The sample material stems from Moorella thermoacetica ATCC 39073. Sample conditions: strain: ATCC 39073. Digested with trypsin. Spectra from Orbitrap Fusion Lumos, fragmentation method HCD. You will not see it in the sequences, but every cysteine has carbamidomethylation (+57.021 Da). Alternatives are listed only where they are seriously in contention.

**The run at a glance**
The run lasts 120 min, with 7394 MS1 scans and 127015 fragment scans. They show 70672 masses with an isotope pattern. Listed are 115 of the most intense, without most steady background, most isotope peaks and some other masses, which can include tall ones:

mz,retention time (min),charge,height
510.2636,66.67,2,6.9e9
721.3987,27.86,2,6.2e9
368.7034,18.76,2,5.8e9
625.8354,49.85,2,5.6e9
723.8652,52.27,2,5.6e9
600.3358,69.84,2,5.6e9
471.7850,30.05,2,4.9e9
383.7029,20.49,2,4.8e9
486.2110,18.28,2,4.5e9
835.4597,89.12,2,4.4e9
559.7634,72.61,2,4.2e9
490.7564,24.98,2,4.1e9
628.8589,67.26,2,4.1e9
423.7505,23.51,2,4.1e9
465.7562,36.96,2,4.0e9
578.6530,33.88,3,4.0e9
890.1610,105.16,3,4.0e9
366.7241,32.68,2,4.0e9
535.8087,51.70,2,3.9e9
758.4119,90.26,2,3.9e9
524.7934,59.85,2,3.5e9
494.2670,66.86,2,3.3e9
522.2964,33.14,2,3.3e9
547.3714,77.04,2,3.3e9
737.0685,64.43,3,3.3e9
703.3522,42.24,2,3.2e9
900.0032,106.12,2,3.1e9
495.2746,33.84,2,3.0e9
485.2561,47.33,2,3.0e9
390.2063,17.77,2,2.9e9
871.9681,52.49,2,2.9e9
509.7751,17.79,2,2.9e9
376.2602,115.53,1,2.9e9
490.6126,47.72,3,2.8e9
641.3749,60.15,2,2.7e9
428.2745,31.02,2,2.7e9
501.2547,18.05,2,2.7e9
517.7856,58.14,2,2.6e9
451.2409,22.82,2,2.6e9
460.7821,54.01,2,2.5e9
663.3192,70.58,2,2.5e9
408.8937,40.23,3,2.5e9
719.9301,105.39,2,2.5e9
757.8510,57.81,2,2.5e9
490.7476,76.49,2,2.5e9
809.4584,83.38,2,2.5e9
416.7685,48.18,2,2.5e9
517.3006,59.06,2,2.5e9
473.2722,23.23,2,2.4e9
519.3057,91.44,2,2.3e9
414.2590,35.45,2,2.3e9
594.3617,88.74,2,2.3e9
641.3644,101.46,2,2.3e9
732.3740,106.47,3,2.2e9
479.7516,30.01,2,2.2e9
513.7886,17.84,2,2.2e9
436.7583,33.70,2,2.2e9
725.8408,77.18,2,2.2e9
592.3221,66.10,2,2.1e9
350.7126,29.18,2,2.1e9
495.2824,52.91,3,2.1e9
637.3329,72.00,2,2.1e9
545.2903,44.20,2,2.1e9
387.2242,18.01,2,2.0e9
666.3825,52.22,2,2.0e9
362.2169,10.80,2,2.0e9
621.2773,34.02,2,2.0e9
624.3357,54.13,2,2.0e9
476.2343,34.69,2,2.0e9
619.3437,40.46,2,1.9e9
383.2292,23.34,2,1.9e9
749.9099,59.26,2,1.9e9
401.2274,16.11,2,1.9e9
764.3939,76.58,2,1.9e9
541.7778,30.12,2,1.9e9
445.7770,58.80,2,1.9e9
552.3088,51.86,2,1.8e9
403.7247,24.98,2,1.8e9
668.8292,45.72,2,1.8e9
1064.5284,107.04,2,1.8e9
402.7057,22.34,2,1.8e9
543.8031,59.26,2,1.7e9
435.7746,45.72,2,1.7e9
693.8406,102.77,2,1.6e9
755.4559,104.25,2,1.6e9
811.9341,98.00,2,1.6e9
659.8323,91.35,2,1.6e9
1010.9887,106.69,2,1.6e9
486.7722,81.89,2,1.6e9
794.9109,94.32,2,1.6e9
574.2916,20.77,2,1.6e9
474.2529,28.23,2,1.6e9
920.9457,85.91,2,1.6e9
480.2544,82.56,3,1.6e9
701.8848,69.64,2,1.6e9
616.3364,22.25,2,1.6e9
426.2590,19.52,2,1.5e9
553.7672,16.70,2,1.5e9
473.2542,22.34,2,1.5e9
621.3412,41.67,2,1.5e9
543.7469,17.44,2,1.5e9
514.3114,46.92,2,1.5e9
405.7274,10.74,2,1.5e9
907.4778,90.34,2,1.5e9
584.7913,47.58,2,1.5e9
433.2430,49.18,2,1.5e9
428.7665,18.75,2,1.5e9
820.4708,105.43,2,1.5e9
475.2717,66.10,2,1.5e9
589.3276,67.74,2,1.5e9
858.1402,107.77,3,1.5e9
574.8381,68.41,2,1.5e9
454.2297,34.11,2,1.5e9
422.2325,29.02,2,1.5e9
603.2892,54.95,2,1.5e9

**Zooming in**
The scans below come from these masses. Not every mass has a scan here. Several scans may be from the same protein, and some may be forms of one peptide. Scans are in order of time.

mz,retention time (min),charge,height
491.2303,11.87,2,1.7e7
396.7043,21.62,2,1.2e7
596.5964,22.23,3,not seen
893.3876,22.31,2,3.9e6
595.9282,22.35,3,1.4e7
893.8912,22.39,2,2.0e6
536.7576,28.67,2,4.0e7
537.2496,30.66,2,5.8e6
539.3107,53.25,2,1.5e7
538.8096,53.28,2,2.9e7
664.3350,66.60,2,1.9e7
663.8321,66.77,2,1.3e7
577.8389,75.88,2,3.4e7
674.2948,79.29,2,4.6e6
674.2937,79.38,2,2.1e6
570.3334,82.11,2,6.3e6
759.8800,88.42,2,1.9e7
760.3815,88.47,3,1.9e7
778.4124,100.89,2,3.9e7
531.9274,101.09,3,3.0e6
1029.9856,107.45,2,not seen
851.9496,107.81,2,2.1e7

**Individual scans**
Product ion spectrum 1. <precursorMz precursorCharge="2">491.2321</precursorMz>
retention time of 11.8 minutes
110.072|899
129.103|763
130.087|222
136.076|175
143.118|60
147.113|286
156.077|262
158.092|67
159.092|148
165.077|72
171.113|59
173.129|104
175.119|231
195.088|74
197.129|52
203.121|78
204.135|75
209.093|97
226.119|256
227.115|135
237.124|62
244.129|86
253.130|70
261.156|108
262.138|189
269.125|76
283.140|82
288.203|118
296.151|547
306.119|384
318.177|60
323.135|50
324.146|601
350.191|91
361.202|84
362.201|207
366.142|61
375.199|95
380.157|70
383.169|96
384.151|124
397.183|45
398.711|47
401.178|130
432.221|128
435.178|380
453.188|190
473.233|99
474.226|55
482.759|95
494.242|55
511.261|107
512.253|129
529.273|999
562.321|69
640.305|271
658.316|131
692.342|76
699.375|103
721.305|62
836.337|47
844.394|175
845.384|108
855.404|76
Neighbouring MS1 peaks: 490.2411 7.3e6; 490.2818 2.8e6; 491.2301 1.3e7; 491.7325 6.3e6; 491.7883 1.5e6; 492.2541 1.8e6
Fragment ions: 147.113 -> y1 | 261.156 -> y2 | 318.177 -> y3 | 375.199 -> y4 | 432.221 -> y5 | 529.273 -> y6 | 658.316 -> y7 | 844.394 -> y8 | 324.146 -> b2 | 453.188 -> b3 | 721.305 -> b7 | 129.103 -> y1-H2O | 130.087 -> y1-NH3 | 244.129 -> y2-NH3 | 640.305 -> y7-H2O | 435.178 -> b3-H2O | 296.151 -> a2 | 269.125 -> PGGG internal | 383.169 -> PGGGN internal | 110.072 -> immonium H | 159.092 -> immonium W
Proposed peptides:
* HWEPGGGNK [99%]
From: Trimethylamine-N-oxide reductase (Cytochrome c) (Moth_1389, Q2RIN7)

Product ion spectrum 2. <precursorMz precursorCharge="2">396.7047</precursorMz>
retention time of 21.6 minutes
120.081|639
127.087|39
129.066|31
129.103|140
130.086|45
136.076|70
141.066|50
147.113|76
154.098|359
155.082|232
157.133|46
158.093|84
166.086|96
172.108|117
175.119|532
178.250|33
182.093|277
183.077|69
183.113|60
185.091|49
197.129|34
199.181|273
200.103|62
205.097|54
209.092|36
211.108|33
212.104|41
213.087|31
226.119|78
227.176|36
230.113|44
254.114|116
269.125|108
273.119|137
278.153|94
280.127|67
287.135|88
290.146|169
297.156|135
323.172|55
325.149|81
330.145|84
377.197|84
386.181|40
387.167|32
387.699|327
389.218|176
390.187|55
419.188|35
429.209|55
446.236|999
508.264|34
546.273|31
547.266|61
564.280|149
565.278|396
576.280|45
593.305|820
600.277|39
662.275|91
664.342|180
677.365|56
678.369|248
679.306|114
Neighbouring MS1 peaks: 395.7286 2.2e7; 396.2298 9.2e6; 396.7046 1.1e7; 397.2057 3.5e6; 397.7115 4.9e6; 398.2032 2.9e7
Fragment ions: 175.119 -> y1 | 290.146 -> y2 | 389.218 -> y3 | 446.236 -> y4 | 593.305 -> y5 | 297.156 -> y5++ | 664.342 -> y6 | 200.103 -> b2 | 158.093 -> y1-NH3 | 273.119 -> y2-NH3 | 429.209 -> y4-NH3 | 576.280 -> y5-NH3 | 182.093 -> b2-H2O | 183.077 -> b2-NH3 | 330.145 -> b3-NH3 | 386.181 -> b4-H2O | 387.167 -> b4-NH3 | 600.277 -> b6-H2O | 172.108 -> a2 | 387.699 -> parent-H2O++ | 205.097 -> FG internal | 120.081 -> immonium F
Proposed peptides:
* QAFGVDR [99%]
From: Trimethylamine-N-oxide reductase (Cytochrome c) (Moth_1389, Q2RIN7)

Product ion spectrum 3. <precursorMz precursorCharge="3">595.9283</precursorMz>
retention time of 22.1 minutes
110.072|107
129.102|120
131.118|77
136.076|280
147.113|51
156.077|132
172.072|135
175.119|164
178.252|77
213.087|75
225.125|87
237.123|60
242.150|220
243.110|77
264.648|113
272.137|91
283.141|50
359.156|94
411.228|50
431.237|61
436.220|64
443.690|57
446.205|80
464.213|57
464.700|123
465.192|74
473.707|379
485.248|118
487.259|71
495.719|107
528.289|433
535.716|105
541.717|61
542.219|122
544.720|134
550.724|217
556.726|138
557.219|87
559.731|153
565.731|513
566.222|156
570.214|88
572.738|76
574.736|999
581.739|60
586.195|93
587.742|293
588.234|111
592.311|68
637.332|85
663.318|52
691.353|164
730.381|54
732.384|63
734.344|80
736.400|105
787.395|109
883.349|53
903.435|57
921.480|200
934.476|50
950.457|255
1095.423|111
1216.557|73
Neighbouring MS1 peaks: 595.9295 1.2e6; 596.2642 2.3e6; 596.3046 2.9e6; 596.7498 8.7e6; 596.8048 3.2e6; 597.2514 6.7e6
Fragment ions: 175.119 -> y1 | 431.237 -> y3 | 528.289 -> y4 | 264.648 -> y4++ | 691.353 -> y5 | 903.435 -> y7 | 1216.557 -> y10 | 570.214 -> b5 | 883.349 -> b8 | 1095.423 -> b10 | 542.219 -> a5 | 110.072 -> immonium H | 136.076 -> immonium Y
Proposed peptides:
* TDDTHPDTPDYPQQR [90%]
From: Trimethylamine-N-oxide reductase (Cytochrome c) (Moth_1389, Q2RIN7)

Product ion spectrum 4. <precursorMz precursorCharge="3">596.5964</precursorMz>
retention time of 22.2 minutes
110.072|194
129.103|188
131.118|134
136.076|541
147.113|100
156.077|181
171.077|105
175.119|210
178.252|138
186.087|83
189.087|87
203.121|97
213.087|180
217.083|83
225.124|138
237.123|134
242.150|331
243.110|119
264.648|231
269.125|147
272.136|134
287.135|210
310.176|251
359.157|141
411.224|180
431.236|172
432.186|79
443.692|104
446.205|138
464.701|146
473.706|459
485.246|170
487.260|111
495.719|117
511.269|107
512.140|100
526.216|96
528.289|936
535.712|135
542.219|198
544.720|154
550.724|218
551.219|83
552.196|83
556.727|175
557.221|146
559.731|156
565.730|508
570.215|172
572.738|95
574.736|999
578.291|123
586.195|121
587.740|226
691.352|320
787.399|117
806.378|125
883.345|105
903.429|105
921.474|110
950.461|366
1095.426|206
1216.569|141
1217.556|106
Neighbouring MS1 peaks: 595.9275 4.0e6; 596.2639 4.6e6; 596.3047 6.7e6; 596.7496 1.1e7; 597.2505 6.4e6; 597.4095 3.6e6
Fragment ions: 175.119 -> y1 | 431.236 -> y3 | 528.289 -> y4 | 264.648 -> y4++ | 691.352 -> y5 | 806.378 -> y6 | 903.429 -> y7 | 1216.569 -> y10 | 217.083 -> b2 | 570.215 -> b5 | 883.345 -> b8 | 1095.426 -> b10 | 189.087 -> a2 | 542.219 -> a5 | 526.216 -> PDTPD internal | 110.072 -> immonium H | 136.076 -> immonium Y
Proposed peptides:
* TDDTHPDTPDYPQQR picked at isotope +2 [99%]
From: Trimethylamine-N-oxide reductase (Cytochrome c) (Moth_1389, Q2RIN7)

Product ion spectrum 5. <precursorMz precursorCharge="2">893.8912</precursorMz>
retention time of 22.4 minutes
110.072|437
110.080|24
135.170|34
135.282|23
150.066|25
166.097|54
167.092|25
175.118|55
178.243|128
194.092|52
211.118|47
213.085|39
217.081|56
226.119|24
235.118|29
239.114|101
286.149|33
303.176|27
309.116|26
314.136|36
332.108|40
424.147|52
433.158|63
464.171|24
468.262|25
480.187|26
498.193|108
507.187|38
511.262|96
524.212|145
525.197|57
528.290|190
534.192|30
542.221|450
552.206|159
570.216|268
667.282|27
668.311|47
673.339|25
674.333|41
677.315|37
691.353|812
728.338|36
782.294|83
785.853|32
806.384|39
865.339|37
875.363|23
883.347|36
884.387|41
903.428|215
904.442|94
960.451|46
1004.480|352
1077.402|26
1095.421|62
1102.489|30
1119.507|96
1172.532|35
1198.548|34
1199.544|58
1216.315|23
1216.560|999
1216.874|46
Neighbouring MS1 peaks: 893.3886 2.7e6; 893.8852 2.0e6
Fragment ions: 175.118 -> y1 | 303.176 -> y2 | 528.290 -> y4 | 691.353 -> y5 | 806.384 -> y6 | 903.428 -> y7 | 1004.480 -> y8 | 1119.507 -> y9 | 1216.560 -> y10 | 677.315 -> y11++ | 217.081 -> b2 | 332.108 -> b3 | 433.158 -> b4 | 570.216 -> b5 | 782.294 -> b7 | 883.347 -> b8 | 1095.421 -> b10 | 286.149 -> y2-NH3 | 511.262 -> y4-NH3 | 674.333 -> y5-NH3 | 1102.489 -> y9-NH3 | 1198.548 -> y10-H2O | 1199.544 -> y10-NH3 | 668.311 -> y11-H2O++ | 552.206 -> b5-H2O | 865.339 -> b8-H2O | 1077.402 -> b10-H2O | 542.221 -> a5 | 884.387 -> parent-H2O++ | 211.118 -> TH-CO internal | 213.085 -> PD internal | 226.119 -> PQ internal | 235.118 -> HP internal | 239.114 -> TH internal | 314.136 -> PDT internal | 110.072 -> immonium H
Proposed peptides:
* TDDTHPDTPDYPQQR picked at isotope +1 [99%]
From: Trimethylamine-N-oxide reductase (Cytochrome c) (Moth_1389, Q2RIN7)

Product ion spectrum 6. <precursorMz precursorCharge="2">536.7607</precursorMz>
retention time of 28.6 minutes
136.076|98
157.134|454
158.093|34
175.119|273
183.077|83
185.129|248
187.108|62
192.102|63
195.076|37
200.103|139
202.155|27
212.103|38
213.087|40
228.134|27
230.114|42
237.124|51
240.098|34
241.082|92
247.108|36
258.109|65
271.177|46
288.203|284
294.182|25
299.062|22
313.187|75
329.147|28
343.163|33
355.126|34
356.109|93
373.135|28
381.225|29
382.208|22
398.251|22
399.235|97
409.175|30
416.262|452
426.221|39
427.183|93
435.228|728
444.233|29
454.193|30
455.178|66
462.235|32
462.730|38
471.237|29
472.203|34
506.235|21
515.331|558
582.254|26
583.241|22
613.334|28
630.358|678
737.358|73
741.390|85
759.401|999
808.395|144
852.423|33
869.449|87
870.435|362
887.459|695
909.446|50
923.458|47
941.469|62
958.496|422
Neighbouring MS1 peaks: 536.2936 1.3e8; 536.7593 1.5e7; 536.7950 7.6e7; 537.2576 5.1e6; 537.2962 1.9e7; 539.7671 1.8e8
Fragment ions: 175.119 -> y1 | 288.203 -> y2 | 737.358 -> y6 | 808.395 -> y7 | 909.446 -> y8 | 158.093 -> y1-NH3 | 271.177 -> y2-NH3 | 247.108 -> b2-H2O | 237.124 -> a2 | 136.076 -> immonium Y
Proposed peptides:
* YTAGYNDIR [90%]
From: Trimethylamine-N-oxide reductase (Cytochrome c) (Moth_1389, Q2RIN7)
Probably mixed in: LAQEDVQIR [z=2] - 185.129 -> b2 | 313.187 -> b3 | 416.262 -> y3 | 515.331 -> y4 | 630.358 -> y5 | 759.401 -> y6 | 887.459 -> y7 | 958.496 -> y8

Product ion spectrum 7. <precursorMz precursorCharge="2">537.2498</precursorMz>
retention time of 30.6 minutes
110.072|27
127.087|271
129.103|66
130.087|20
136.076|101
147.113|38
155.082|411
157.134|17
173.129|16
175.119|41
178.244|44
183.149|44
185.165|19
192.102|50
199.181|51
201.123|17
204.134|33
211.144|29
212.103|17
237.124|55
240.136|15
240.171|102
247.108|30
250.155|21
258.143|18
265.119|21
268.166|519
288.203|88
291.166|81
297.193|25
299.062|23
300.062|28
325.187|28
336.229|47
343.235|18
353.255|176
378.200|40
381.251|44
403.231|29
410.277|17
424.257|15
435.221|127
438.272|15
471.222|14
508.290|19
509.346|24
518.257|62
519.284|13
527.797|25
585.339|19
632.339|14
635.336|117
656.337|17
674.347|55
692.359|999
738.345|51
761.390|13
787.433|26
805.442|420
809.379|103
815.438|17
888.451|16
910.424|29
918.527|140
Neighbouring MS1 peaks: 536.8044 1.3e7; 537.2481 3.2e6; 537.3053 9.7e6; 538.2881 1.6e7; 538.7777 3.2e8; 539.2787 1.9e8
Against scan 6, the neutral mass is about 0.98 Da heavier. Recurring here: scan 6's y1 and y2. Moved by the same mass: scan 6's y6 to 738.345, y7 to 809.379, y8 to 910.424.
Fragment ions: 175.119 -> y1 | 288.203 -> y2 | 403.231 -> y3 | 518.257 -> y4 | 738.345 -> y6 | 809.379 -> y7 | 910.424 -> y8 | 265.119 -> b2 | 247.108 -> b2-H2O | 237.124 -> a2 | 136.076 -> immonium Y
Proposed peptides:
* YTAGYN(deam)DIR [90%]
From: Trimethylamine-N-oxide reductase (Cytochrome c) (Moth_1389, Q2RIN7)

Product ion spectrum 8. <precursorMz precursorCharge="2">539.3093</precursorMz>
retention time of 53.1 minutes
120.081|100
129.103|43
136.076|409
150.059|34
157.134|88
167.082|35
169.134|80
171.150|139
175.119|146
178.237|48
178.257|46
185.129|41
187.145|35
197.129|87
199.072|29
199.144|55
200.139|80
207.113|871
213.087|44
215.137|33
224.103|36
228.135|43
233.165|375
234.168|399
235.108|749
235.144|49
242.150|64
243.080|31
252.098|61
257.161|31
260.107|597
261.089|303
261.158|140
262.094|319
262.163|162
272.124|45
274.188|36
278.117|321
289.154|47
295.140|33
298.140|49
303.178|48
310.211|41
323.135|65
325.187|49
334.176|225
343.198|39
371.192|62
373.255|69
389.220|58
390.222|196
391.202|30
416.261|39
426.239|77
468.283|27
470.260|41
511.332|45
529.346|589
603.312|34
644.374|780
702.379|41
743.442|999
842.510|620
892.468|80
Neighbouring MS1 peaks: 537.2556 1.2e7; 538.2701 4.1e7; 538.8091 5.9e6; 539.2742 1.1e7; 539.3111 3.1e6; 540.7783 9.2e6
Fragment ions: 175.119 -> y1 | 274.188 -> y2 | 373.255 -> y3 | 529.346 -> y5 | 644.374 -> y6 | 743.442 -> y7 | 842.510 -> y8 | 235.108 -> b2 | 334.176 -> b3 | 257.161 -> y2-NH3 | 207.113 -> a2 | 171.150 -> VV-CO internal | 199.144 -> VV internal | 272.124 -> VDG internal | 371.192 -> VVDG internal | 136.076 -> immonium Y
Proposed peptides:
* AYVVDGVVVR picked at isotope +1 [99%]
From: Trimethylamine-N-oxide reductase (Cytochrome c) (Moth_1389, Q2RIN7)

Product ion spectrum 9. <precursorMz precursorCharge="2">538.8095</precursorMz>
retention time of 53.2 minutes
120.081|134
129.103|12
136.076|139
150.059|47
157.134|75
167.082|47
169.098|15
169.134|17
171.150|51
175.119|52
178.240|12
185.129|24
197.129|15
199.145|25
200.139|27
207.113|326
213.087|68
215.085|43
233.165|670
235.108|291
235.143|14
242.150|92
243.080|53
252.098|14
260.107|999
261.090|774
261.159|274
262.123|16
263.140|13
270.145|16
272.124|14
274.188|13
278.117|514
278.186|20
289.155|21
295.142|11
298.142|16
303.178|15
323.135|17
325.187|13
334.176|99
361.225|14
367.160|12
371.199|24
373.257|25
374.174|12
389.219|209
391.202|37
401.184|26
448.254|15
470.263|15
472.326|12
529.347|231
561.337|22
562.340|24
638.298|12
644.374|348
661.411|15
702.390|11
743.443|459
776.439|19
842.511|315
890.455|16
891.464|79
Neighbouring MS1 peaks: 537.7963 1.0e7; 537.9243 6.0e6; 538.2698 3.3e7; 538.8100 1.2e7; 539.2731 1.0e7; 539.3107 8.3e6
Fragment ions: 175.119 -> y1 | 274.188 -> y2 | 373.257 -> y3 | 472.326 -> y4 | 529.347 -> y5 | 644.374 -> y6 | 743.443 -> y7 | 842.511 -> y8 | 235.108 -> b2 | 334.176 -> b3 | 207.113 -> a2 | 272.124 -> VDG internal | 136.076 -> immonium Y
Proposed peptides:
* AYVVDGVVVR [99%]
From: Trimethylamine-N-oxide reductase (Cytochrome c) (Moth_1389, Q2RIN7)

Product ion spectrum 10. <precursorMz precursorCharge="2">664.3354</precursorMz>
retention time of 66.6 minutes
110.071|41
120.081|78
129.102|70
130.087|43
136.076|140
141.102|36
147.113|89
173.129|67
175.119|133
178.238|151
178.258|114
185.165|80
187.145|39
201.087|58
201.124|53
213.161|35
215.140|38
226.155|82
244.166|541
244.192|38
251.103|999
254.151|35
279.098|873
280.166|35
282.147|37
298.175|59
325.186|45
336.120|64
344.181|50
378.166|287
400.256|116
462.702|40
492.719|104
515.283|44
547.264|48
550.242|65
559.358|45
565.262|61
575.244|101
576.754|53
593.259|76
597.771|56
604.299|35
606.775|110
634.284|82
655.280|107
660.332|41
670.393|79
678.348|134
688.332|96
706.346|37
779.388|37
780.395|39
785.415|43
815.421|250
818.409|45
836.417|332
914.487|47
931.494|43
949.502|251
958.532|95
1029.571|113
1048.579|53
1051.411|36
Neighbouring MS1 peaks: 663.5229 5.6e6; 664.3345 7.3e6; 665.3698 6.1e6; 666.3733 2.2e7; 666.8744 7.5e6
Fragment ions: 147.113 -> y1 | 244.166 -> y2 | 400.256 -> y4 | 515.283 -> y5 | 678.348 -> y6 | 779.388 -> y7 | 836.417 -> y8 | 949.502 -> y9 | 279.098 -> b2 | 378.166 -> b3 | 129.102 -> y1-H2O | 130.087 -> y1-NH3 | 226.155 -> y2-H2O | 660.332 -> y6-H2O | 818.409 -> y8-H2O | 931.494 -> y9-H2O | 251.103 -> a2 | 185.165 -> VL-CO internal | 213.161 -> VL internal | 254.151 -> GVP internal | 336.120 -> YDG internal | 136.076 -> immonium Y | 780.395 -> y7 M+1
Proposed peptides:
* DYVLGTYDGVPK picked at isotope +1 [99%]
From: Trimethylamine-N-oxide reductase (Cytochrome c) (Moth_1389, Q2RIN7)

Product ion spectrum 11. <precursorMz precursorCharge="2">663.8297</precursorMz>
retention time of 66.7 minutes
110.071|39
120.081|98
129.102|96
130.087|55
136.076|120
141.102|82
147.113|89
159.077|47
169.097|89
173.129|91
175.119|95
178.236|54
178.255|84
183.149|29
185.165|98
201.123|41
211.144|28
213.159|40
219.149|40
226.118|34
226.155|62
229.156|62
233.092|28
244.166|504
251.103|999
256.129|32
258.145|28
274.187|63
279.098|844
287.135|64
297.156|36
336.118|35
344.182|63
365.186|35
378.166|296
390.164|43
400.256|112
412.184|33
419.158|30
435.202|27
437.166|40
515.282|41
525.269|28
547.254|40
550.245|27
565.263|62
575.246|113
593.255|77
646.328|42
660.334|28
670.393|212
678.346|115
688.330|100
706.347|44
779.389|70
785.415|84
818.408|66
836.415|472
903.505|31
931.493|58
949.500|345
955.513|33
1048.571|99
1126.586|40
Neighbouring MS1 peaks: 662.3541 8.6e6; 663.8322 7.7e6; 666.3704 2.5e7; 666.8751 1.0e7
Fragment ions: 147.113 -> y1 | 244.166 -> y2 | 400.256 -> y4 | 515.282 -> y5 | 678.346 -> y6 | 779.389 -> y7 | 836.415 -> y8 | 949.500 -> y9 | 1048.571 -> y10 | 279.098 -> b2 | 378.166 -> b3 | 129.102 -> y1-H2O | 130.087 -> y1-NH3 | 226.155 -> y2-H2O | 660.334 -> y6-H2O | 818.408 -> y8-H2O | 931.493 -> y9-H2O | 251.103 -> a2 | 159.077 -> GT internal | 185.165 -> VL-CO internal | 213.159 -> VL internal | 336.118 -> YDG internal | 437.166 -> GTYD internal | 136.076 -> immonium Y
Proposed peptides:
* DYVLGTYDGVPK [90%]
From: Trimethylamine-N-oxide reductase (Cytochrome c) (Moth_1389, Q2RIN7)
Probably mixed in: SLGNGIDPADVIR [z=2] - 175.119 -> y1 | 201.123 -> b2 | 258.145 -> b3 | 670.393 -> y6 | 785.415 -> y7 | 1126.586 -> y11

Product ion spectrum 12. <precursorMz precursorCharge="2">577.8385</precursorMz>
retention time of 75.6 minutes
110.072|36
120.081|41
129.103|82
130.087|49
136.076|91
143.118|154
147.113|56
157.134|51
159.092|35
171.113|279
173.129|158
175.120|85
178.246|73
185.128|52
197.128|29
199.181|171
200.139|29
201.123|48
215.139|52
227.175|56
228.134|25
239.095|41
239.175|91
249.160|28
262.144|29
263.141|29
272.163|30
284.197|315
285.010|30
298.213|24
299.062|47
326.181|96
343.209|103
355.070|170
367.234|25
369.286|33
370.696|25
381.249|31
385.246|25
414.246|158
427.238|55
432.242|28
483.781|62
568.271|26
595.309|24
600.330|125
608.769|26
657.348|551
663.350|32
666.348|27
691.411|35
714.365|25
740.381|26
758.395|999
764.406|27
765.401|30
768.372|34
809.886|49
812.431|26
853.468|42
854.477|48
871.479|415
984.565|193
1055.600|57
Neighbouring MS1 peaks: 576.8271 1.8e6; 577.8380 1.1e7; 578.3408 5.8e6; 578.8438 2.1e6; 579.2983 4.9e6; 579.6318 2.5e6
Fragment ions: 175.120 -> y1 | 343.209 -> y3 | 414.246 -> y4 | 600.330 -> y5 | 657.348 -> y6 | 758.395 -> y7 | 871.479 -> y8 | 984.565 -> y9 | 1055.600 -> y10 | 171.113 -> b2 | 284.197 -> b3 | 326.181 -> y3-NH3 | 740.381 -> y7-H2O | 370.696 -> y7-H2O++ | 853.468 -> y8-H2O | 427.238 -> y8-H2O++ | 483.781 -> y9-H2O++ | 143.118 -> a2 | 157.134 -> AL-CO internal | 185.128 -> AL internal | 197.128 -> LT-H2O internal | 199.181 -> LL-CO internal | 215.139 -> LT internal | 227.175 -> LL internal | 272.163 -> LTG internal | 298.213 -> ALL internal | 385.246 -> LLTG internal | 159.092 -> immonium W
Proposed peptides:
* VALLTGWAPAR [99%]
From: Trimethylamine-N-oxide reductase (Cytochrome c) (Moth_1389, Q2RIN7)

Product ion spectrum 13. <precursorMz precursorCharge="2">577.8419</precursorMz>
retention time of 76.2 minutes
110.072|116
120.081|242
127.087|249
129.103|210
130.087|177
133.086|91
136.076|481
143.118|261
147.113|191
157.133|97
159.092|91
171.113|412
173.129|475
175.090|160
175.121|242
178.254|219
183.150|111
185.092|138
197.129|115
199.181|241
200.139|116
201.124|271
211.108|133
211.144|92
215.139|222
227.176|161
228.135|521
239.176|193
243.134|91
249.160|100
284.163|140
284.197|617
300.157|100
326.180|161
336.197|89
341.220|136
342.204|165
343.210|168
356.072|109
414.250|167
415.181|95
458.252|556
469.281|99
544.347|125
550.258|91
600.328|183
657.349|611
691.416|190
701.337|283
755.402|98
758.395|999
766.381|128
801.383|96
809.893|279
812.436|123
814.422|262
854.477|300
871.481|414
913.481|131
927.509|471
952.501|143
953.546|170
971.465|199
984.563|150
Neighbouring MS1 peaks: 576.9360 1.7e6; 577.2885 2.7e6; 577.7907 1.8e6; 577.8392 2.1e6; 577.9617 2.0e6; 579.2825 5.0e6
The same precursor as scan 12. The peaks in common include scan 12's y1, y3, y4, y5, y6, y7, y8 and y9.
Fragment ions: 175.121 -> y1 | 343.210 -> y3 | 414.250 -> y4 | 600.328 -> y5 | 657.349 -> y6 | 758.395 -> y7 | 871.481 -> y8 | 984.563 -> y9 | 171.113 -> b2 | 284.197 -> b3 | 326.180 -> y3-NH3 | 143.118 -> a2 | 159.092 -> immonium W
Proposed peptides:
* VALLTGWAPAR [90%]
From: Trimethylamine-N-oxide reductase (Cytochrome c) (Moth_1389, Q2RIN7)

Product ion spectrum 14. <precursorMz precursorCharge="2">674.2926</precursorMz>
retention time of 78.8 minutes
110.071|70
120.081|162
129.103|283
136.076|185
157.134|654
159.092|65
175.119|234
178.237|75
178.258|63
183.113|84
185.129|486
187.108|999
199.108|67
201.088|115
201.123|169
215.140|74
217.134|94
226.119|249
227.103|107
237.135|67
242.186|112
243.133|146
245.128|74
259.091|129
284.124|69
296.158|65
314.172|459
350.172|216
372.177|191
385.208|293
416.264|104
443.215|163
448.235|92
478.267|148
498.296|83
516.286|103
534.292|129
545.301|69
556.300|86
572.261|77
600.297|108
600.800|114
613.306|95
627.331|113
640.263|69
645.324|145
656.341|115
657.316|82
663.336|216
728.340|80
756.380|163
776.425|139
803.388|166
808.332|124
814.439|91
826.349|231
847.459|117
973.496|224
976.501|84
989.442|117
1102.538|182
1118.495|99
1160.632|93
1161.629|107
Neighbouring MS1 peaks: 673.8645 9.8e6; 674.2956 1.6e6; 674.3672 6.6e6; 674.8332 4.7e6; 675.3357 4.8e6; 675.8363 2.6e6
Fragment ions: 237.135 -> b2 | 640.263 -> b6 | 826.349 -> b7 | 808.332 -> b7-H2O | 110.071 -> immonium H | 120.081 -> immonium F | 159.092 -> immonium W
Proposed peptides:
* VHNSDSWPQMF [45%]
From: Trimethylamine-N-oxide reductase (Cytochrome c) (Moth_1389, Q2RIN7), if the peptide is right

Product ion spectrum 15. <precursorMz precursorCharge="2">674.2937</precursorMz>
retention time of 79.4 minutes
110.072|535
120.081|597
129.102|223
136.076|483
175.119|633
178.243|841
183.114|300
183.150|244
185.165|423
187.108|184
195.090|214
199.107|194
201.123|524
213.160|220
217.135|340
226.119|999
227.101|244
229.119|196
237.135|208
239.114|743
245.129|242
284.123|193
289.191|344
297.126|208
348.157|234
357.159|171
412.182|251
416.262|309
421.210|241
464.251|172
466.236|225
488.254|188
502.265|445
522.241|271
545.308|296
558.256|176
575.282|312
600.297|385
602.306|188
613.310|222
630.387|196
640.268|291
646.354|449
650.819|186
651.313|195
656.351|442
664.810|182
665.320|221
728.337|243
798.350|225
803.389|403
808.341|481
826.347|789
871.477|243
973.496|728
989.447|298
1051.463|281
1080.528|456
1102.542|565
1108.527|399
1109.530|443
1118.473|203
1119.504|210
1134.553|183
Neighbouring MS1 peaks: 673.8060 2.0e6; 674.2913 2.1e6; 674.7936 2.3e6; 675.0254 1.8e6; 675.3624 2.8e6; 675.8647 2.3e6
Fragment ions: 297.126 -> y2 | 522.241 -> y4 | 237.135 -> b2 | 640.268 -> b6 | 826.347 -> b7 | 1051.463 -> b9 | 808.341 -> b7-H2O | 798.350 -> a7 | 110.072 -> immonium H | 120.081 -> immonium F
Proposed peptides:
* VHNSDSWPQMF [60%]
From: Trimethylamine-N-oxide reductase (Cytochrome c) (Moth_1389, Q2RIN7), if the peptide is right

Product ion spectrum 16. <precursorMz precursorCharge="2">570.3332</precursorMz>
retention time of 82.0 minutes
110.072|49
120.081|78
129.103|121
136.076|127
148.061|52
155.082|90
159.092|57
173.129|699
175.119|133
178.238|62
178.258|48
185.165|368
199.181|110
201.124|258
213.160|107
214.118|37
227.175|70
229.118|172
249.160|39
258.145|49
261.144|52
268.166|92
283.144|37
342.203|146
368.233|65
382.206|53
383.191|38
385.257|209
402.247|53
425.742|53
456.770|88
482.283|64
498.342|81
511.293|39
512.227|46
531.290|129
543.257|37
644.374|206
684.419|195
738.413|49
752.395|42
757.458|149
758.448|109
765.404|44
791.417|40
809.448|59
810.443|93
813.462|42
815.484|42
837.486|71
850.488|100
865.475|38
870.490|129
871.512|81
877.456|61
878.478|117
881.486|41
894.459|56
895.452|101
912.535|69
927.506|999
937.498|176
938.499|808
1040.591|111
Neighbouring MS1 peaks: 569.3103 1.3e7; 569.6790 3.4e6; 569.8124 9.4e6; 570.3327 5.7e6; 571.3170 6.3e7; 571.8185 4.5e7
Fragment ions: 175.119 -> y1 | 385.257 -> y3 | 498.342 -> y4 | 684.419 -> y5 | 813.462 -> y6 | 870.490 -> y7 | 927.506 -> y8 | 1040.591 -> y9 | 213.160 -> b2 | 368.233 -> y3-NH3 | 185.165 -> a2 | 159.092 -> immonium W
Proposed peptides:
* VLGGEWIPIR [99%]
From: Trimethylamine-N-oxide reductase (Cytochrome c) (Moth_1389, Q2RIN7)

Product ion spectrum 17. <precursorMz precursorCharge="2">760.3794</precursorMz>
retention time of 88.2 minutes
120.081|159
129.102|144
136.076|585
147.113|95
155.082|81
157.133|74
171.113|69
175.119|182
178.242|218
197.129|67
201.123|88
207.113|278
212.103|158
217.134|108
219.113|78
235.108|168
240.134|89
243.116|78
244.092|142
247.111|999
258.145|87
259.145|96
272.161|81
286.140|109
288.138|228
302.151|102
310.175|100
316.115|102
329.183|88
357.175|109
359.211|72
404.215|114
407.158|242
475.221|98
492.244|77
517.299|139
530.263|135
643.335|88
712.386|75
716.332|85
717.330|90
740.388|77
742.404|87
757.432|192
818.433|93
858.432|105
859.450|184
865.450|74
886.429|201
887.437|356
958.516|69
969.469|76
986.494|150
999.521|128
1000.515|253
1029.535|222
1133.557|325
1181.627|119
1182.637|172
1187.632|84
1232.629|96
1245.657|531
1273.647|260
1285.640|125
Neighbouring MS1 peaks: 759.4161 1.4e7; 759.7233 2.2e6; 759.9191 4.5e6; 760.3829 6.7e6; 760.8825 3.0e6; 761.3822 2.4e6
Fragment ions: 147.113 -> y1 | 310.175 -> y2 | 530.263 -> y4 | 716.332 -> y6 | 886.429 -> y8 | 999.521 -> y9 | 235.108 -> b2 | 407.158 -> b4 | 129.102 -> y1-H2O | 207.113 -> a2 | 136.076 -> immonium Y | 717.330 -> y6 M+1 | 887.437 -> y8 M+1
Proposed peptides:
* YAGDIIGLADGYYK picked at isotope +1 [95%]
From: Trimethylamine-N-oxide reductase (Cytochrome c) (Moth_1389, Q2RIN7)

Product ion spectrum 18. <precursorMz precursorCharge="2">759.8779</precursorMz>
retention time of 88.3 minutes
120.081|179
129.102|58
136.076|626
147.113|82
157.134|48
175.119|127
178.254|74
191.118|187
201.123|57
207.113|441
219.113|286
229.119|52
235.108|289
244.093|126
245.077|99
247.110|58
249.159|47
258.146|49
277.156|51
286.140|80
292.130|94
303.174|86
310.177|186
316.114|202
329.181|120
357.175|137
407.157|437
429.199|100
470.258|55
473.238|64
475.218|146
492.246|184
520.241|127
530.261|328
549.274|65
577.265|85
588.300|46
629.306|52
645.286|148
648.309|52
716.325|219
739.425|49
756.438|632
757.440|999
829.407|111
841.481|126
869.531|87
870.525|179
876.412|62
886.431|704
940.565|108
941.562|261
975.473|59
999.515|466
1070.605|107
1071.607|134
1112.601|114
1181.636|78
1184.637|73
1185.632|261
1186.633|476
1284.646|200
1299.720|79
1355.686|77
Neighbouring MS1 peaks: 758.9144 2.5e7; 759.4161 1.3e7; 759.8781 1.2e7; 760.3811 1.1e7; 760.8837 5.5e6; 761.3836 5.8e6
Fragment ions: 147.113 -> y1 | 310.177 -> y2 | 473.238 -> y3 | 530.261 -> y4 | 645.286 -> y5 | 716.325 -> y6 | 829.407 -> y7 | 886.431 -> y8 | 999.515 -> y9 | 1112.601 -> y10 | 1284.646 -> y12 | 1355.686 -> y13 | 235.108 -> b2 | 292.130 -> b3 | 407.157 -> b4 | 520.241 -> b5 | 129.102 -> y1-H2O | 207.113 -> a2 | 492.246 -> a5 | 201.123 -> DI-CO internal | 229.119 -> DI internal | 244.093 -> AGD internal | 286.140 -> GDI internal | 357.175 -> AGDI internal | 136.076 -> immonium Y
Proposed peptides:
* YAGDIIGLADGYYK [99%]
From: Trimethylamine-N-oxide reductase (Cytochrome c) (Moth_1389, Q2RIN7)

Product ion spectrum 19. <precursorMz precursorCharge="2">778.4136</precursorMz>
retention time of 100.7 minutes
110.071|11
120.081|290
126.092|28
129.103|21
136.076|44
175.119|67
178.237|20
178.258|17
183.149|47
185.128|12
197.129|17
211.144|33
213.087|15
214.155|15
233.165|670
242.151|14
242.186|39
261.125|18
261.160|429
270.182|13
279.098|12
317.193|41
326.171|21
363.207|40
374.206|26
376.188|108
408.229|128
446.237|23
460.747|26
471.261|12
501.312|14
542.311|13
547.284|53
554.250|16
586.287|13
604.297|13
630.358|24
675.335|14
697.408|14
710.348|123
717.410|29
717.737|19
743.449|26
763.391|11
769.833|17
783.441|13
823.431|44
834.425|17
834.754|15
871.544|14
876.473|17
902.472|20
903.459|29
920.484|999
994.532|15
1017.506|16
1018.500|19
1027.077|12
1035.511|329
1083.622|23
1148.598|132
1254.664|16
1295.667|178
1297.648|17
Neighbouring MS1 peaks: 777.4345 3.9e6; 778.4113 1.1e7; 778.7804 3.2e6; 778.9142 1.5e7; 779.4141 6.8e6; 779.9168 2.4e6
Fragment ions: 175.119 -> y1 | 317.193 -> y3 | 446.237 -> y4 | 547.284 -> y5 | 710.348 -> y6 | 823.431 -> y7 | 920.484 -> y8 | 460.747 -> y8++ | 1035.511 -> y9 | 1148.598 -> y10 | 1295.667 -> y11 | 261.160 -> b2 | 408.229 -> b3 | 902.472 -> y8-H2O | 903.459 -> y8-NH3 | 1017.506 -> y9-H2O | 233.165 -> a2 | 183.149 -> PI-CO internal | 211.144 -> PI internal | 213.087 -> DP internal | 326.171 -> IDP internal | 374.206 -> PIY internal | 376.188 -> FID internal | 604.297 -> PIYTE internal | 675.335 -> PIYTEA internal | 120.081 -> immonium F | 136.076 -> immonium Y
Proposed peptides:
* FIFIDPIYTEAAR [99%]
From: Trimethylamine-N-oxide reductase (Cytochrome c) (Moth_1389, Q2RIN7)

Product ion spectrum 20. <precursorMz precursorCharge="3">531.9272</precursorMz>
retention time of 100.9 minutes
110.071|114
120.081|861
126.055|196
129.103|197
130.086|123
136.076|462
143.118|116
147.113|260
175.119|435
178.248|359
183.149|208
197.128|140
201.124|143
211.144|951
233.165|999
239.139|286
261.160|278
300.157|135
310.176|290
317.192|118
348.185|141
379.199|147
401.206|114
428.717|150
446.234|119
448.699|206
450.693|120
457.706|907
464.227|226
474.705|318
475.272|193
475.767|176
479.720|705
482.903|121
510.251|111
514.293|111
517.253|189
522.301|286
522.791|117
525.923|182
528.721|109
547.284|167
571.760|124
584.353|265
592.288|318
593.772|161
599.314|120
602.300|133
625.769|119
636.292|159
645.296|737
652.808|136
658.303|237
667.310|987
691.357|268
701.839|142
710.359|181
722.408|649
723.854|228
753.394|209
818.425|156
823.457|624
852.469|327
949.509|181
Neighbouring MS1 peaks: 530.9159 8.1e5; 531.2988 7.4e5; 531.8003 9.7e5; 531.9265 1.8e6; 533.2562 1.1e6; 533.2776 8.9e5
Against scan 19, this peptide measures about 37.95 Da heavier. Recurring here: that scan's b2, y1, y3, y4, y5 and y6.
Fragment ions: 175.119 -> y1 | 317.192 -> y3 | 446.234 -> y4 | 547.284 -> y5 | 710.359 -> y6 | 593.772 -> y10++ | 667.310 -> y11++ | 723.854 -> y12++ | 482.903 -> y12+++ | 261.160 -> b2 | 528.721 -> y9-NH3++ | 658.303 -> y11-H2O++ | 233.165 -> a2 | 525.923 -> parent-H2O+++ | 120.081 -> immonium F | 136.076 -> immonium Y
Proposed peptides:
* FIFIDPIYTEAAR, carrying a calcium ion in place of two protons (+37.947 Da) at an undetermined site [90%]
From: Trimethylamine-N-oxide reductase (Cytochrome c) (Moth_1389, Q2RIN7)

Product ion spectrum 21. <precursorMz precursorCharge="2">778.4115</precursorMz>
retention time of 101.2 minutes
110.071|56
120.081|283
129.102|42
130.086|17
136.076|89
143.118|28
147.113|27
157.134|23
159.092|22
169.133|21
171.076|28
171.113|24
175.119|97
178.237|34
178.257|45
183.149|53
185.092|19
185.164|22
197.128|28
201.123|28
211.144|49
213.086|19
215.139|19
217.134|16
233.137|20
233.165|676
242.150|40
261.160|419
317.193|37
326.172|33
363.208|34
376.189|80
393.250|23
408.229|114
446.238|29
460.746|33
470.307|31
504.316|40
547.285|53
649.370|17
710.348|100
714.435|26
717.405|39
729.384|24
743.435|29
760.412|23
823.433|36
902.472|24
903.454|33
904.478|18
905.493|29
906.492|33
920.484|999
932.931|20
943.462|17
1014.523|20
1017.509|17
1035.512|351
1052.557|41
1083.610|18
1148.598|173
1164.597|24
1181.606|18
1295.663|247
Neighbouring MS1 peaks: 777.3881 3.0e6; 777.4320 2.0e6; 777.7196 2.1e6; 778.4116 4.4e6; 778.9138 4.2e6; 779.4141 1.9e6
The same precursor as scan 19. Shared peaks include scan 19's y5, y6, y7, y8, y8++, y9, y10 and y11.
Fragment ions: 175.119 -> y1 | 317.193 -> y3 | 446.238 -> y4 | 547.285 -> y5 | 710.348 -> y6 | 823.433 -> y7 | 920.484 -> y8 | 460.746 -> y8++ | 1035.512 -> y9 | 1148.598 -> y10 | 1295.663 -> y11 | 261.160 -> b2 | 408.229 -> b3 | 902.472 -> y8-H2O | 903.454 -> y8-NH3 | 1017.509 -> y9-H2O | 233.165 -> a2 | 183.149 -> PI-CO internal | 185.092 -> DP-CO internal | 211.144 -> PI internal | 213.086 -> DP internal | 326.172 -> IDP internal | 376.189 -> FID internal | 120.081 -> immonium F | 136.076 -> immonium Y
Proposed peptides:
* FIFIDPIYTEAAR [99%]
From: Trimethylamine-N-oxide reductase (Cytochrome c) (Moth_1389, Q2RIN7)

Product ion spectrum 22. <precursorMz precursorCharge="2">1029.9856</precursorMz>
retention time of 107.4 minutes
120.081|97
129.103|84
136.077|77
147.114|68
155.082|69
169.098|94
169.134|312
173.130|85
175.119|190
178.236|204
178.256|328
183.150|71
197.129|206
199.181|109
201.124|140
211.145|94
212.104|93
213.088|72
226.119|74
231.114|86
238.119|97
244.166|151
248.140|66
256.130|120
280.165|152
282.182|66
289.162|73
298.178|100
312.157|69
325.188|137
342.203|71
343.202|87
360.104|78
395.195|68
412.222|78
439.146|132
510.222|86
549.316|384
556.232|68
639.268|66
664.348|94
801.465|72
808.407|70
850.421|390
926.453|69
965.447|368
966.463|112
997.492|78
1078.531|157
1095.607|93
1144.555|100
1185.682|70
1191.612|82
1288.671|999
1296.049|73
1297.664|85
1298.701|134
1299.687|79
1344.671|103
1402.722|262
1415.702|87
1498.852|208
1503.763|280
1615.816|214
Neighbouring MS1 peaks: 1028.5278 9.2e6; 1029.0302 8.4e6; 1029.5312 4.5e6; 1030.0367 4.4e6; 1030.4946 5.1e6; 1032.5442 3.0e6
Fragment ions: 175.119 -> y1 | 289.162 -> y2 | 549.316 -> y4 | 664.348 -> y5 | 850.421 -> y6 | 965.447 -> y7 | 1078.531 -> y8 | 1191.612 -> y9 | 1288.671 -> y10 | 1402.722 -> y11 | 1503.763 -> y12 | 360.104 -> b3 | 439.146 -> b4-H2O | 639.268 -> b6-H2O | 169.134 -> PV-CO internal | 173.130 -> VT-CO internal | 183.150 -> PL-CO internal | 197.129 -> PV internal | 201.124 -> VT internal | 211.145 -> PL internal | 212.104 -> NP internal | 213.088 -> DP internal | 280.165 -> PVT-H2O internal | 298.178 -> PVT internal | 312.157 -> DPV internal | 325.188 -> NPL internal | 342.203 -> LID internal | 412.222 -> PVTN internal | 120.081 -> immonium F
Proposed peptides:
* EDDPVTNPLIDWDFLNR [90%]
From: Trimethylamine-N-oxide reductase (Cytochrome c) (Moth_1389, Q2RIN7)
Probably mixed in: QFPASLASLFATSDSELFK [z=2] - 147.114 -> y1 | 926.453 -> y8 | 997.492 -> y9 | 1144.555 -> y10 | 1344.671 -> y12 | 1415.702 -> y13 | 1615.816 -> y15

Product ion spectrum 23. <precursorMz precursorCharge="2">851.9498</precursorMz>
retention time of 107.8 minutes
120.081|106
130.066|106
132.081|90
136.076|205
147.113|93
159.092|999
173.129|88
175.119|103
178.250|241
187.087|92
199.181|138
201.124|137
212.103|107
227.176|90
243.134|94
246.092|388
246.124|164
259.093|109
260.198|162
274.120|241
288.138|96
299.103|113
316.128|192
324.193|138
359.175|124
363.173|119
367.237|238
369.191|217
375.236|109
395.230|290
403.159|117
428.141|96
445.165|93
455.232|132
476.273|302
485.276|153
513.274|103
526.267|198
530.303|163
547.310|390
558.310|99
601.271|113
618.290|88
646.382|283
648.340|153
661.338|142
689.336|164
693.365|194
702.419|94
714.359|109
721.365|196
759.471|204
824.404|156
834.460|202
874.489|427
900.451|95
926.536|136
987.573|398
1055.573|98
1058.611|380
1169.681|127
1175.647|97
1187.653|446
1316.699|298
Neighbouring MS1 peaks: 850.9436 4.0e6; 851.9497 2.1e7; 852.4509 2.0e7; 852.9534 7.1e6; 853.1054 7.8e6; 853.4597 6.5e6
Fragment ions: 147.113 -> y1 | 260.198 -> y2 | 476.273 -> y4 | 547.310 -> y5 | 646.382 -> y6 | 874.489 -> y8 | 987.573 -> y9 | 1058.611 -> y10 | 1187.653 -> y11 | 1316.699 -> y12 | 201.124 -> b2 | 369.191 -> b3-H2O | 173.129 -> a2 | 243.134 -> EI internal | 246.124 -> SW-CO internal | 259.093 -> EE internal | 274.120 -> SW internal | 316.128 -> WE internal | 403.159 -> SWE internal | 159.092 -> immonium W
Proposed peptides:
* ISWEEALDIVASEIK [99%]
From: Trimethylamine-N-oxide reductase (Cytochrome c) (Moth_1389, Q2RIN7)

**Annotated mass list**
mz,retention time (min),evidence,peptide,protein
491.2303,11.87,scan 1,HWEPGGGNK,Trimethylamine-N-oxide reductase (Cytochrome c) (Q2RIN7)
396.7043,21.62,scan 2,QAFGVDR,Trimethylamine-N-oxide reductase (Cytochrome c) (Q2RIN7)
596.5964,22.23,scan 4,TDDTHPDTPDYPQQR picked at isotope +2,Trimethylamine-N-oxide reductase (Cytochrome c) (Q2RIN7)
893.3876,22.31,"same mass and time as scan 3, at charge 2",TDDTHPDTPDYPQQR,Trimethylamine-N-oxide reductase (Cytochrome c) (Q2RIN7)
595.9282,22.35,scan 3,TDDTHPDTPDYPQQR,Trimethylamine-N-oxide reductase (Cytochrome c) (Q2RIN7)
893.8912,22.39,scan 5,TDDTHPDTPDYPQQR picked at isotope +1,Trimethylamine-N-oxide reductase (Cytochrome c) (Q2RIN7)
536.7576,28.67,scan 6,YTAGYNDIR,Trimethylamine-N-oxide reductase (Cytochrome c) (Q2RIN7)
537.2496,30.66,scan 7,YTAGYN(deam)DIR,Trimethylamine-N-oxide reductase (Cytochrome c) (Q2RIN7)
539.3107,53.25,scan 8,AYVVDGVVVR picked at isotope +1,Trimethylamine-N-oxide reductase (Cytochrome c) (Q2RIN7)
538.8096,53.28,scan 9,AYVVDGVVVR,Trimethylamine-N-oxide reductase (Cytochrome c) (Q2RIN7)
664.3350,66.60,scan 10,DYVLGTYDGVPK picked at isotope +1,Trimethylamine-N-oxide reductase (Cytochrome c) (Q2RIN7)
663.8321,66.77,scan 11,DYVLGTYDGVPK,Trimethylamine-N-oxide reductase (Cytochrome c) (Q2RIN7)
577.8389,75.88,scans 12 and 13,VALLTGWAPAR,Trimethylamine-N-oxide reductase (Cytochrome c) (Q2RIN7)
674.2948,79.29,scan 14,VHNSDSWPQMF (only a guess),"Trimethylamine-N-oxide reductase (Cytochrome c) (Q2RIN7), if the peptide is right"
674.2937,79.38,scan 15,VHNSDSWPQMF (uncertain),"Trimethylamine-N-oxide reductase (Cytochrome c) (Q2RIN7), if the peptide is right"
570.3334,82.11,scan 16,VLGGEWIPIR,Trimethylamine-N-oxide reductase (Cytochrome c) (Q2RIN7)
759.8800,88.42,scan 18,YAGDIIGLADGYYK,Trimethylamine-N-oxide reductase (Cytochrome c) (Q2RIN7)
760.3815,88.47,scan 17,YAGDIIGLADGYYK picked at isotope +1,Trimethylamine-N-oxide reductase (Cytochrome c) (Q2RIN7)
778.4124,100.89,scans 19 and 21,FIFIDPIYTEAAR,Trimethylamine-N-oxide reductase (Cytochrome c) (Q2RIN7)
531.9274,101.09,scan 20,FIFIDPIYTEAAR with a calcium ion in place of two protons (+37.947 Da) (unlocalised),Trimethylamine-N-oxide reductase (Cytochrome c) (Q2RIN7)
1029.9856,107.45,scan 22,EDDPVTNPLIDWDFLNR,Trimethylamine-N-oxide reductase (Cytochrome c) (Q2RIN7)
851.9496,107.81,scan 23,ISWEEALDIVASEIK,Trimethylamine-N-oxide reductase (Cytochrome c) (Q2RIN7)

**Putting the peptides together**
- Scans 1, 2, 3, 4, 5, 6, 7, 8, 9, 10, 11, 12, 13, 16, 17, 18, 19, 20, 21, 22 and 23: 12 peptides of Trimethylamine-N-oxide reductase (Cytochrome c) (Moth_1389, Q2RIN7). These scans cover residues 73-82, 85-99, 110-116, 125-133, 144-158, 201-214, 258-280, 298-314, 336-347, 376-386 and 462-470 of its 857 residues. Scans 14 and 15 may belong here too.